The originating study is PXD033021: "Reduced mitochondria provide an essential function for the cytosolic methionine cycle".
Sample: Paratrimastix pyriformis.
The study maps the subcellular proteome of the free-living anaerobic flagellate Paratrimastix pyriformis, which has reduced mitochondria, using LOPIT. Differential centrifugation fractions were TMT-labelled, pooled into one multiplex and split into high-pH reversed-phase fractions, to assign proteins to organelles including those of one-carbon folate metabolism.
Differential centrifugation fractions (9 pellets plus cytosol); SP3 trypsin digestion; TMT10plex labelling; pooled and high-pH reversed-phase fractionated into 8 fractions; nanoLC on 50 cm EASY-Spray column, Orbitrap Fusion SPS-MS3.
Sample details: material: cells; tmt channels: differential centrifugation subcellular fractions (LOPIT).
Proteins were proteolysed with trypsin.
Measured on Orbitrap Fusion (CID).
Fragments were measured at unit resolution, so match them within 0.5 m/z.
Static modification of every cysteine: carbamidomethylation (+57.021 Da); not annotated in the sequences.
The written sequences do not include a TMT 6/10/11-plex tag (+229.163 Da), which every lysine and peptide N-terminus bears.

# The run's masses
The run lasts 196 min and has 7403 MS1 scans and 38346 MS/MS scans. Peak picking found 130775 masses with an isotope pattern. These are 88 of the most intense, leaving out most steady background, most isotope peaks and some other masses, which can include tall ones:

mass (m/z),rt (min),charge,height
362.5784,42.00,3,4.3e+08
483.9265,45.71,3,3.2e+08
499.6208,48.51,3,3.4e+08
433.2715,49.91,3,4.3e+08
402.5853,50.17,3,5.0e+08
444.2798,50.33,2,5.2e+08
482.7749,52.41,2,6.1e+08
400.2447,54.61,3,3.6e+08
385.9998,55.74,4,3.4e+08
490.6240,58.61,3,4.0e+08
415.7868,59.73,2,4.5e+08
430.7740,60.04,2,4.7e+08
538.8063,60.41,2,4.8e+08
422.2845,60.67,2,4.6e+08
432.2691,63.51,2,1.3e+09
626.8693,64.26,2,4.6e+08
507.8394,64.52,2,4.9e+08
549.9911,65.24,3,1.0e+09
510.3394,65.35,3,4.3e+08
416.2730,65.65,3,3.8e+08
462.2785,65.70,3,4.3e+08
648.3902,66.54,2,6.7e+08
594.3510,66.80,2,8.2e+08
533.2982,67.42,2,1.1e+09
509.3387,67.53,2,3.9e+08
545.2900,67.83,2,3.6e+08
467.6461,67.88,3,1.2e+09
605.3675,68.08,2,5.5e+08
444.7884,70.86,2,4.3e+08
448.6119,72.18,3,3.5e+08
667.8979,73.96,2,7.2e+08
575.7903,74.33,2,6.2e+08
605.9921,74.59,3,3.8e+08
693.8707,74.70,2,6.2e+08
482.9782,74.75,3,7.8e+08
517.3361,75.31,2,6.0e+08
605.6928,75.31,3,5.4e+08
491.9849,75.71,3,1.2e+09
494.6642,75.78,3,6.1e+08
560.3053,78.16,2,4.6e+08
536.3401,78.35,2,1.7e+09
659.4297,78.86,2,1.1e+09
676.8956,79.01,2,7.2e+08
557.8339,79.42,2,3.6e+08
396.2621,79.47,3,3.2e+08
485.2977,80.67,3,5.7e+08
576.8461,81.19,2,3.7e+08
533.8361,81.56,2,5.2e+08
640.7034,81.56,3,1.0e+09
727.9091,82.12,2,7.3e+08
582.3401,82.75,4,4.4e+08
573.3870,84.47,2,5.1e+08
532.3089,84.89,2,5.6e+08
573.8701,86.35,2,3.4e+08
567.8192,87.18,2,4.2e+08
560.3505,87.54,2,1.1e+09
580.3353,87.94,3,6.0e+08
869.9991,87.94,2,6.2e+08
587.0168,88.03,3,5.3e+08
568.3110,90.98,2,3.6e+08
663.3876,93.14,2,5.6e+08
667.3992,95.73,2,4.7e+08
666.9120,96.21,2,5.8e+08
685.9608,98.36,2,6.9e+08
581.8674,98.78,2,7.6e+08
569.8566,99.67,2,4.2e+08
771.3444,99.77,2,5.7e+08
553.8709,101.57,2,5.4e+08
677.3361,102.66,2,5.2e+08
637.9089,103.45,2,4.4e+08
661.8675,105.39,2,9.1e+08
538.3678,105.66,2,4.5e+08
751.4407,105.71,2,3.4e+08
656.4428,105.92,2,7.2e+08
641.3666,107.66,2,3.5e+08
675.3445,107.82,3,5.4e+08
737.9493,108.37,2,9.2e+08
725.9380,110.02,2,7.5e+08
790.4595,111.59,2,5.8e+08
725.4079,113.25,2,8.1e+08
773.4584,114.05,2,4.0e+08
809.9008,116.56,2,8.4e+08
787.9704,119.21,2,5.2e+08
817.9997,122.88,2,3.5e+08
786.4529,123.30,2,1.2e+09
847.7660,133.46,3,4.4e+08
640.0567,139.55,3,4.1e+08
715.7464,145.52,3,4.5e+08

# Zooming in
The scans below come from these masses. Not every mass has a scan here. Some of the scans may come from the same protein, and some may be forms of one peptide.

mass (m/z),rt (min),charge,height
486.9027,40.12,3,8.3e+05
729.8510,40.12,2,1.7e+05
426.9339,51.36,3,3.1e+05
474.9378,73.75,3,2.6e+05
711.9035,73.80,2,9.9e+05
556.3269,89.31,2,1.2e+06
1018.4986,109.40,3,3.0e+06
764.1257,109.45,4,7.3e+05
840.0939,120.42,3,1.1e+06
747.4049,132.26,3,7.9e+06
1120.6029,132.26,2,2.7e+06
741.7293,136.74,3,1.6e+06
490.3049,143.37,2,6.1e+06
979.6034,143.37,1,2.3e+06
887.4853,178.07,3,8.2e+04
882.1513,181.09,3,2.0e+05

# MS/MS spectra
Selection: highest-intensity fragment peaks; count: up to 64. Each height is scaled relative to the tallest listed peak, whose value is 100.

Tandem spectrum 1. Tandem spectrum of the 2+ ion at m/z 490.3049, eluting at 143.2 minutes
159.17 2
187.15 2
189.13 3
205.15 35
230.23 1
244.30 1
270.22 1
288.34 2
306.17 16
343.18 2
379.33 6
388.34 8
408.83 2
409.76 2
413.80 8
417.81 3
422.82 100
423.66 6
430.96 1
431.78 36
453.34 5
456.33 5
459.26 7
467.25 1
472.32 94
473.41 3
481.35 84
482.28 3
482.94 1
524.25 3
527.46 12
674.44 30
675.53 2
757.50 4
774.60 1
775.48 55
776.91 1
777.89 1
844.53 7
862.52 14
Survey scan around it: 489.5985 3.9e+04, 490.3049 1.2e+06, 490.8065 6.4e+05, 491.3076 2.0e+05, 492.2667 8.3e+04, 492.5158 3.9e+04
Annotation: y2 at 205.15; y3 at 306.17; b1 at 343.18; y4 at 453.34; b2 at 456.33; parent-H2O^2 at 481.35; y5 at 524.25; b3 at 527.46; b4 at 674.44; b4 iso1 at 675.53; b5-H2O at 757.50; b5 at 775.48; b6-H2O at 844.53; b6 at 862.52
Sequence: LIAFTSV
How sure: firm, 99%
Could also be: n/a
From: DOMON domain-containing protein (PAPYR_83, A0ABQ8UWN4)

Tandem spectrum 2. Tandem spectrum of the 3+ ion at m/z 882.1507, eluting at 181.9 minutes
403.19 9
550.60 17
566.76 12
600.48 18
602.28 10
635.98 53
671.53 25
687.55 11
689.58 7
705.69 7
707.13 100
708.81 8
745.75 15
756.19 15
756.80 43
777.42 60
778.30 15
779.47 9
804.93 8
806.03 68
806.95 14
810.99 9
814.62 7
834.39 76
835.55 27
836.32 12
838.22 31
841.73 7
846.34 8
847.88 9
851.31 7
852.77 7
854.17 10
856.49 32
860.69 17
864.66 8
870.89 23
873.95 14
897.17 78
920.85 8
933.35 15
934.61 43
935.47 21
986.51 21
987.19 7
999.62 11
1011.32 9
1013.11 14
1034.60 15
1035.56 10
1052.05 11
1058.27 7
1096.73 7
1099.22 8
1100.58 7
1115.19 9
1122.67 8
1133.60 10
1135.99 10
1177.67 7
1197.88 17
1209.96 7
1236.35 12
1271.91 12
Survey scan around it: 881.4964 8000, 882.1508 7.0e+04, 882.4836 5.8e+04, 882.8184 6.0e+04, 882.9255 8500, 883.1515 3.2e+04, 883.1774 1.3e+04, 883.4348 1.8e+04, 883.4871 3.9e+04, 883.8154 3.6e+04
Annotation: y3 at 403.19; b12^2 at 635.98; b13^2 at 671.53; b14^2 at 707.13; b15^2 at 756.80; y6 at 777.42; y6 iso1 at 778.30; b16^2 at 806.03; y7 at 834.39; y7 iso1 at 835.55; b17^2 at 856.49; b18-H2O^2 at 897.17; y8 at 933.35; b19^2 at 934.61; b8 at 986.51; y9 at 1034.60; b10 at 1100.58; y10 at 1133.60
Sequence: MTLGLGAIGGVAAAVVTVGDMQDIR
How sure: firm, 99%
Could also be: n/a
From: DOMON domain-containing protein (PAPYR_83, A0ABQ8UWN4)

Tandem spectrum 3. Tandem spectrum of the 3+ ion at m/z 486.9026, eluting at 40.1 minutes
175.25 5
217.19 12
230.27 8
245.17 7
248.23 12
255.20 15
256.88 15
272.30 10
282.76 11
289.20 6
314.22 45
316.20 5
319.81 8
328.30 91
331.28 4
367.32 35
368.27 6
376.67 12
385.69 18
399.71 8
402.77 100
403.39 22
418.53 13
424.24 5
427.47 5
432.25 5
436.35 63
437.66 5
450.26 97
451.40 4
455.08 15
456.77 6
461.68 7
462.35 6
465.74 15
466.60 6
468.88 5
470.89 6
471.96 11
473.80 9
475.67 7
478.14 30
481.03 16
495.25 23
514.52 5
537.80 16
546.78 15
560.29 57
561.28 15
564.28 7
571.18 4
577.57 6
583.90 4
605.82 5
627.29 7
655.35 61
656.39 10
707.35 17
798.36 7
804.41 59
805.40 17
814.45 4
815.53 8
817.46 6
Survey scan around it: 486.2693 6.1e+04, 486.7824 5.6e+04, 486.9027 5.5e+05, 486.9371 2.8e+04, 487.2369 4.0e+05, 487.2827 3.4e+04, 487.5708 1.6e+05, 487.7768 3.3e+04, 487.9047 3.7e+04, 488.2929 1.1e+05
Annotation: y1 at 175.25; y4^2 at 245.17; b2^2 at 248.23; y2-NH3 at 255.20; y2 or y5-NH3^2 at 272.30; b3^2 at 328.30; b1 at 367.32; b1 iso1 at 368.27; b4^2 at 376.67; y7^2 at 402.77; y3 at 432.25; b5^2 at 450.26; parent-H2O^3 at 481.03; b2 at 495.25; b7^2 at 514.52; y9^2 at 546.78; y5 at 560.29; y5 iso1 at 561.28; a3 at 627.29; b3 at 655.35; b3 iso1 at 656.39; y6 at 707.35; y7 at 804.41; y7 iso1 at 805.40
Sequence: HQCPFAGCPR
How sure: firm, 99%
Could also be: n/a
From: Zinc finger protein (PAPYR_7036, A0ABQ8UDX1)

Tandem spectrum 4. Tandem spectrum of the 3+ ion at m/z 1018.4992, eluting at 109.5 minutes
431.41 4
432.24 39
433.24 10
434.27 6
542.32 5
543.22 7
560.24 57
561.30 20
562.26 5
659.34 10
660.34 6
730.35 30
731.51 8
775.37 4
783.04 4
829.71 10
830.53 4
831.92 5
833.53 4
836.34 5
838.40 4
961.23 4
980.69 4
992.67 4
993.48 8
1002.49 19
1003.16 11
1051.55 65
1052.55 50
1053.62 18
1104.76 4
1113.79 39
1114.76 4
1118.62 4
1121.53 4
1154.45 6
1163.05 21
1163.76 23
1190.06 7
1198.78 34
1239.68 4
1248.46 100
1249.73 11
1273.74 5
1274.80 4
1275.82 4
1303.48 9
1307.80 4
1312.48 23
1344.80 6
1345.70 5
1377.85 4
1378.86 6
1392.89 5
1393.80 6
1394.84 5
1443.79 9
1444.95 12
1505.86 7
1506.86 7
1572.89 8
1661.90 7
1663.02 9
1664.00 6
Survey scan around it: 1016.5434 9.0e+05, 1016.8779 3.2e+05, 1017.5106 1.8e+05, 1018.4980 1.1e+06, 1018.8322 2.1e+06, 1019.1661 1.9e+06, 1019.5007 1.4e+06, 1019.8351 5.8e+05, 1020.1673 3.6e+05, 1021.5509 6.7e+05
Annotation: y3 at 432.24; y3 iso1 at 433.24; b2 at 434.27; y4-H2O at 542.32; y4-NH3 at 543.22; y4 at 560.24; y4 iso1 at 561.30; y5 at 659.34; y6 at 730.35; y6 iso1 at 731.51; b5 at 836.34; y19^2 at 1002.49; b8 at 1051.55; b8 iso1 at 1052.55; b21^2 at 1163.05; y10 at 1248.46; b13 at 1505.86; b13 iso1 at 1506.86; b15 at 1661.90; b15 iso1 at 1663.02
Sequence: GFCLESGAPGTAQGVGSQQYVAVQPCR
How sure: firm, 99%
Could also be: n/a
From: DOMON domain-containing protein (PAPYR_83, A0ABQ8UWN4)

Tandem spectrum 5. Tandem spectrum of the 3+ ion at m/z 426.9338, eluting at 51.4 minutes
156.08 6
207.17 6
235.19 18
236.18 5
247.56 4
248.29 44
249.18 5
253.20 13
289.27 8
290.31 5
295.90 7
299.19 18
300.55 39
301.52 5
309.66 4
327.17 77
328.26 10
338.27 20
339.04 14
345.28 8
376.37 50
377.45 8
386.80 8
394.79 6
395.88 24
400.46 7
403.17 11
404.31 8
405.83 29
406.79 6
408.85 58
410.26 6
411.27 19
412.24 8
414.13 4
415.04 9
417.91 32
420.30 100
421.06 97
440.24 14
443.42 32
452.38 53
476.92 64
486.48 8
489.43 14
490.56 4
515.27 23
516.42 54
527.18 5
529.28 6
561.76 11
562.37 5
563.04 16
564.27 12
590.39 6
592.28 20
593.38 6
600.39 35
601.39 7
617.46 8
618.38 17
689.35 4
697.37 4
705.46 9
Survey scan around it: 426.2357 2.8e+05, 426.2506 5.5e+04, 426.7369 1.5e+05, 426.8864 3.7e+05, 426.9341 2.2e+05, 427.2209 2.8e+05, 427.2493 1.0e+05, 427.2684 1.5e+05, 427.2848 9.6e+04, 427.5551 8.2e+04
Annotation: y4^2 or b4^2 at 345.28; y1 at 376.37; y1 iso1 at 377.45; y5^2 at 394.79; b5^2 at 395.88; y2 at 489.43; y2 iso1 at 490.56; a3 at 562.37
Sequence: M[Oxidation]NVVTLK
How sure: good, 90%
Could also be: n/a
From: Cilia- and flagella-associated protein 206 (PAPYR_5537, A0ABQ8UH55)

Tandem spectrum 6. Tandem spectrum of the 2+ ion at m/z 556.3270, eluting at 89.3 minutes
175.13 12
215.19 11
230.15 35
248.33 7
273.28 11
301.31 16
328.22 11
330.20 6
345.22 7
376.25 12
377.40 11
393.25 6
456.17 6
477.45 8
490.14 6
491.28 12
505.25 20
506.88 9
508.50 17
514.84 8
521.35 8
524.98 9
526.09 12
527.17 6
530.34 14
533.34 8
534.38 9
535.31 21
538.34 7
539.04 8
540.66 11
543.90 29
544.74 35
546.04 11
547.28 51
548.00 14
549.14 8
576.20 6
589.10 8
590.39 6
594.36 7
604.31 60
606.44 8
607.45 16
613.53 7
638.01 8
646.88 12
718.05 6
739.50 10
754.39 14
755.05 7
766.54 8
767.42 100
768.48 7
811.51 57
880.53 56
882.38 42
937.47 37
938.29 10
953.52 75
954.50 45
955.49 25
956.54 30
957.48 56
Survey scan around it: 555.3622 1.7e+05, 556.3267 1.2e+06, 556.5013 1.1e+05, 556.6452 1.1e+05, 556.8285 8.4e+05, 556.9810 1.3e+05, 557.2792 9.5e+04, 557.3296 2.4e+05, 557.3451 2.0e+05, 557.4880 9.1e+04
Annotation: y1 at 175.13; y2-NH3 at 215.19; a1 at 273.28; b1 at 301.31; y3-NH3 at 328.22; a2 at 330.20; y3 at 345.22; a3 at 477.45; y4-NH3 at 491.28; b3 at 505.25; y4 at 508.50; parent-H2O^2 at 547.28; y5-NH3 at 590.39; b4 at 604.31; y5 at 607.45; y6 at 754.39; b5 at 767.42; b5 iso1 at 768.48; y7 at 811.51; b6 at 880.53; b7 at 937.47; b7 iso1 at 938.29
Sequence: AGFVYIGR
How sure: firm, 99%
Could also be: n/a
From: DOMON domain-containing protein (PAPYR_83, A0ABQ8UWN4)

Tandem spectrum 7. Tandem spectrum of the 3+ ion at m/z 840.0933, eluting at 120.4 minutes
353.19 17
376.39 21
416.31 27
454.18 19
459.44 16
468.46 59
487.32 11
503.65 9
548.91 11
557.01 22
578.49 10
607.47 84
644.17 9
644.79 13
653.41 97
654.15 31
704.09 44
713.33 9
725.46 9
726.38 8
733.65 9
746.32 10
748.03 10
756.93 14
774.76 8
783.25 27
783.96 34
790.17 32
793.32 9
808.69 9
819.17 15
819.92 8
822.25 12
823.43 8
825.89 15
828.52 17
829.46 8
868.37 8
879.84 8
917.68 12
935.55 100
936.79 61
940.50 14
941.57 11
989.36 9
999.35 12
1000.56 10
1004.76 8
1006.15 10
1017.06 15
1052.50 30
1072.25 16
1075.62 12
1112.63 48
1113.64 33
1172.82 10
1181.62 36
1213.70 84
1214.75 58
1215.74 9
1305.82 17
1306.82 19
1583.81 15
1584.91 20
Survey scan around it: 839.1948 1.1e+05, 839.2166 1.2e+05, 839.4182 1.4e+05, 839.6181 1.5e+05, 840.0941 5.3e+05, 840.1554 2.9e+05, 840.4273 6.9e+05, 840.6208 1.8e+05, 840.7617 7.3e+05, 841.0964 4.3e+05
Annotation: y1 at 376.39; y2-H2O at 459.44; y6^2 at 468.46; b7^2 at 557.01; y3 at 578.49; b3-H2O or b8^2 at 607.47; y10^2 at 653.41; y11^2 at 704.09; b10^2 at 713.33; y4 at 725.46; b11-H2O^2 at 748.03; b11^2 at 756.93; y13^2 at 825.89; b5 at 868.37; y6-H2O at 917.68; y6 at 935.55; b17^2 at 1072.25; y8-H2O at 1075.62; b7 at 1112.63; b7 iso1 at 1113.64; b8 at 1213.70; b8 iso1 at 1214.75; y10 at 1305.82; b12 at 1583.81
Sequence: M[Oxidation]TFQDMITPDSAPLM[Oxidation]TTK
How sure: firm, 98%
Could also be: n/a
From: DOMON domain-containing protein (PAPYR_83, A0ABQ8UWN4)

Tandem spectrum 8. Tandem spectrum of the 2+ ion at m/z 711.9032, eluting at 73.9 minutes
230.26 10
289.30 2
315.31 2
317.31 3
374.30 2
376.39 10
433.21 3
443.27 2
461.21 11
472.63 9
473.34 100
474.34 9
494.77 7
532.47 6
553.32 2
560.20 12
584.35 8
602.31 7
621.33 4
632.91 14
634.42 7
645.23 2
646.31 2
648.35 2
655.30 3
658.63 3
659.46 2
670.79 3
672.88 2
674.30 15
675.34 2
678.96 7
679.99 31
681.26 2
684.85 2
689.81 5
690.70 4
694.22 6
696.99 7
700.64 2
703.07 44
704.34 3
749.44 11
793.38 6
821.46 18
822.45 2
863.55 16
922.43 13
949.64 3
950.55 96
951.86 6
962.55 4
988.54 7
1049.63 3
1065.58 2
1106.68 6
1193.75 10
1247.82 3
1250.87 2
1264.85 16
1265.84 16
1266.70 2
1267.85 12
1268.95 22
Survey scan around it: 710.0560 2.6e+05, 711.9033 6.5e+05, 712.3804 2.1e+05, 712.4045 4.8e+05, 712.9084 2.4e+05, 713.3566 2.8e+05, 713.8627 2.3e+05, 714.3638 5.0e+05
Annotation: a1 at 289.30; b1 at 317.31; b2 at 374.30; y1 at 376.39; a3 at 433.21; b3-H2O at 443.27; b3 at 461.21; y2 at 473.34; y2 iso1 at 474.34; b4 at 560.20; y3-H2O at 584.35; y3 at 602.31; b5 at 674.30; b5 iso1 at 675.34; parent-H2O^2 at 703.07; y4 at 749.44; b6 at 821.46; b6 iso1 at 822.45; y5 at 863.55; a7 at 922.43; b7 at 950.55; y6 at 962.55; y7 at 1049.63; y8 at 1106.68
Sequence: SGSVNFEPK
How sure: firm, 99%
Could also be: n/a
From: DOMON domain-containing protein (PAPYR_83, A0ABQ8UWN4)

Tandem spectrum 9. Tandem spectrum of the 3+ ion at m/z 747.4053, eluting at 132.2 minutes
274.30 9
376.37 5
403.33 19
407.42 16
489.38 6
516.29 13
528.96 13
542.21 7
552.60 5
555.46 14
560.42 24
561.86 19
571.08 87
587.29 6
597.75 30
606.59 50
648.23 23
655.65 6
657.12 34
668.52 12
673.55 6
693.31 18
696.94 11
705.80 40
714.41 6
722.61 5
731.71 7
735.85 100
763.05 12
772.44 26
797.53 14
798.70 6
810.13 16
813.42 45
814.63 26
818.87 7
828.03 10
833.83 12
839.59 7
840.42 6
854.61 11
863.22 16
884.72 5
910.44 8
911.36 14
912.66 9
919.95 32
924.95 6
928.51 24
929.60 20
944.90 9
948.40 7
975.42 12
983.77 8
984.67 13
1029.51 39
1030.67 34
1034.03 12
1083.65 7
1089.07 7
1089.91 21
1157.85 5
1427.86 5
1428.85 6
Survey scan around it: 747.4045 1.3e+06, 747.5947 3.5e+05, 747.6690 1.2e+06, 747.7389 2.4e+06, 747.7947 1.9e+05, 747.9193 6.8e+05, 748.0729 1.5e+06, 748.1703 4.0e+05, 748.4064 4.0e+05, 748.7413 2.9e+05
Annotation: y2 at 274.30; y3 at 403.33; y7^2 at 407.42; y4 at 516.29; b3 at 555.46; b9-H2O^2 at 561.86; b9^2 at 571.08; y5 at 587.29; b10^2 at 606.59; b11^2 at 657.12; b4 at 668.52; b12^2 at 714.41; y14^2 at 722.61; b13^2 at 763.05; b5 at 797.53; b5 iso1 at 798.70; y7 at 813.42; b15^2 at 863.22; y8-H2O or b16-H2O^2 at 910.44; b6 at 912.66; b16^2 at 919.95; y8 at 928.51; y9 at 1029.51; b18^2 at 1034.03; b8 at 1083.65; b12 at 1427.86
Sequence: LLVLEDGNGATDPEALEVR
How sure: firm, 99%
Could also be: n/a
From: DOMON domain-containing protein (PAPYR_83, A0ABQ8UWN4)

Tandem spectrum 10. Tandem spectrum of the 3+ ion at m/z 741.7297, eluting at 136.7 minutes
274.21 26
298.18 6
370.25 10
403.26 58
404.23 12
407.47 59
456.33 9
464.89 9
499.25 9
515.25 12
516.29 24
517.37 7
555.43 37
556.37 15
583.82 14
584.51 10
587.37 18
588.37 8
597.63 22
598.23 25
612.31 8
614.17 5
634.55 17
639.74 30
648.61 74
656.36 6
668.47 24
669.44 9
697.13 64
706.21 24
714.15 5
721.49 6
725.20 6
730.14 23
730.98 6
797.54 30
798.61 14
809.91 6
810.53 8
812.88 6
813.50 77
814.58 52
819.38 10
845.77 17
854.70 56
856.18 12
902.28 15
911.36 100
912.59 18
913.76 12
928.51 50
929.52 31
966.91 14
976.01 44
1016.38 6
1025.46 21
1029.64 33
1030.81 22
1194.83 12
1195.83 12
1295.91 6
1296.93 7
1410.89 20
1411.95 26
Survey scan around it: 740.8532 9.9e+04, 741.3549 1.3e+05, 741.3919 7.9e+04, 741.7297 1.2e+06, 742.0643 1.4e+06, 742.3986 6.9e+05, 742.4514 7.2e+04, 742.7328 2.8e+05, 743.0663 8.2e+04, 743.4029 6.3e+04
Compared with scan 9, this peptide measures about 17.03 Da lighter. The peaks in common include scan 9's y2, y3, y4, y5, y7, y7^2, y8 and y9. Shifted by that mass, divided by the ion's charge: that scan's b10^2 to 598.23, b11^2 to 648.61, b12 to 1410.89, b12^2 to 706.21, b15^2 to 854.70.
Annotation: y2 at 274.21; y3 at 403.26; y3 iso1 at 404.23; y7^2 at 407.47; b2 at 456.33; y8^2 at 464.89; y4-NH3 at 499.25; y9^2 at 515.25; y4 at 516.29; y4 iso1 at 517.37; b3 at 555.43; b3 iso1 at 556.37; y5 at 587.37; y5 iso1 at 588.37; b10^2 at 598.23; b11^2 at 648.61; y13^2 at 656.36; b4 at 668.47; b4 iso1 at 669.44; b12-H2O^2 at 697.13; b12^2 at 706.21; y14^2 at 714.15; b5 at 797.54; b5 iso1 at 798.61; b14-H2O^2 at 809.91; y7 at 813.50; y7 iso1 at 814.58; b14^2 at 819.38; b15^2 at 854.70; b16-H2O^2 at 902.28; b16^2 at 911.36; y8 at 928.51; y8 iso1 at 929.52; b18^2 at 1025.46; y9 at 1029.64; y9 iso1 at 1030.81; b11 at 1295.91; b12 at 1410.89
Sequence: LLVLEDGN[Ammonia-loss]GATDPEALEVR
How sure: fair, 70%
Could also be: something else - speculative, 30%
From: DOMON domain-containing protein (PAPYR_83, A0ABQ8UWN4), if the peptide is right

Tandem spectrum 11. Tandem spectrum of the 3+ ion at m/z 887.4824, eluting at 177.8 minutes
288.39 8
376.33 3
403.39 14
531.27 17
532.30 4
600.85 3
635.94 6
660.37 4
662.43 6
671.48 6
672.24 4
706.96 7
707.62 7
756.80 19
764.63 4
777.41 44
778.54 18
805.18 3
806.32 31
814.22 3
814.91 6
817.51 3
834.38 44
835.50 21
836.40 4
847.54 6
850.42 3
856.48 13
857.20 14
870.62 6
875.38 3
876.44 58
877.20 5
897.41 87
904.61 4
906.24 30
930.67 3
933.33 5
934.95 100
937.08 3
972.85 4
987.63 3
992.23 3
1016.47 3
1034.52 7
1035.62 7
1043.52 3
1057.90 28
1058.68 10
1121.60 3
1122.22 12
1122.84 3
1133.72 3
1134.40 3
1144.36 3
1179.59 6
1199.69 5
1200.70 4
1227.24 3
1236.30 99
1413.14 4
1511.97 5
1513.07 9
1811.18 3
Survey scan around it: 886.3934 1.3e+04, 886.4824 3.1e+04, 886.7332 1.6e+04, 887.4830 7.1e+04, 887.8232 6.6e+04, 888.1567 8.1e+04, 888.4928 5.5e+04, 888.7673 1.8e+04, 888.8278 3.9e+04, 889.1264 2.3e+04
Compared with scan 2, the neutral mass is about 16.00 Da heavier. Recurring here: scan 2's b12^2, b13^2, b14^2, b15^2, b16^2, b17^2, b19^2 and y3. Shifted by that mass: scan 2's y7 to 850.42.
Annotation: y2 at 288.39; y3 at 403.39; y4 at 531.27; y4 iso1 at 532.30; b12^2 at 635.94; b13^2 at 671.48; b14^2 at 706.96; b15^2 at 756.80; b16^2 at 806.32; y7 at 850.42; b17^2 at 856.48; b18-H2O^2 at 897.41; b18^2 at 906.24; b19^2 at 934.95; b20^2 at 992.23; b11 at 1199.69; b11 iso1 at 1200.70; b15 at 1511.97; b18 at 1811.18
Sequence: MTLGLGAIGGVAAAVVTVGDM[Oxidation]QDIR
How sure: good, 90%
Could also be: n/a
From: DOMON domain-containing protein (PAPYR_83, A0ABQ8UWN4)

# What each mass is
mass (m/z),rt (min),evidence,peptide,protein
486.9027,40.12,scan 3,HQCPFAGCPR,Zinc finger protein (A0ABQ8UDX1)
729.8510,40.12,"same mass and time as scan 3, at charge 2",HQCPFAGCPR,Zinc finger protein (A0ABQ8UDX1)
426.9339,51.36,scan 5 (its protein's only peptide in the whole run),M[Oxidation]NVVTLK,Cilia- and flagella-associated protein 206 (A0ABQ8UH55) (rests on one peptide)
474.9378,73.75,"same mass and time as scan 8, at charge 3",SGSVNFEPK,DOMON domain-containing protein (A0ABQ8UWN4)
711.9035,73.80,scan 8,SGSVNFEPK,DOMON domain-containing protein (A0ABQ8UWN4)
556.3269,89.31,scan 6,AGFVYIGR,DOMON domain-containing protein (A0ABQ8UWN4)
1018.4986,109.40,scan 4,GFCLESGAPGTAQGVGSQQYVAVQPCR,DOMON domain-containing protein (A0ABQ8UWN4)
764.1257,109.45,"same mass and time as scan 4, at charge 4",GFCLESGAPGTAQGVGSQQYVAVQPCR,DOMON domain-containing protein (A0ABQ8UWN4)
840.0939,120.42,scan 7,M[Oxidation]TFQDMITPDSAPLM[Oxidation]TTK,DOMON domain-containing protein (A0ABQ8UWN4)
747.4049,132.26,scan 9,LLVLEDGNGATDPEALEVR,DOMON domain-containing protein (A0ABQ8UWN4)
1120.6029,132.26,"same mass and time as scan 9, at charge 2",LLVLEDGNGATDPEALEVR,DOMON domain-containing protein (A0ABQ8UWN4)
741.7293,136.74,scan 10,LLVLEDGN[Ammonia-loss]GATDPEALEVR (uncertain),"DOMON domain-containing protein (A0ABQ8UWN4), if the peptide is right"
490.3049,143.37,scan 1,LIAFTSV,DOMON domain-containing protein (A0ABQ8UWN4)
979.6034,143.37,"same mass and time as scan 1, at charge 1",LIAFTSV,DOMON domain-containing protein (A0ABQ8UWN4)
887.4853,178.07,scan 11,MTLGLGAIGGVAAAVVTVGDM[Oxidation]QDIR,DOMON domain-containing protein (A0ABQ8UWN4)
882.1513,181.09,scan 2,MTLGLGAIGGVAAAVVTVGDMQDIR,DOMON domain-containing protein (A0ABQ8UWN4)

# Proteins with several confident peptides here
- Scans 1, 2, 4, 6, 7, 8, 9 and 11: 7 peptides of DOMON domain-containing protein (PAPYR_83, A0ABQ8UWN4). These scans cover residues 37-63, 76-100, 139-173, 192-210 and 272-278 of its 278 residues. Scan 10 may belong here too.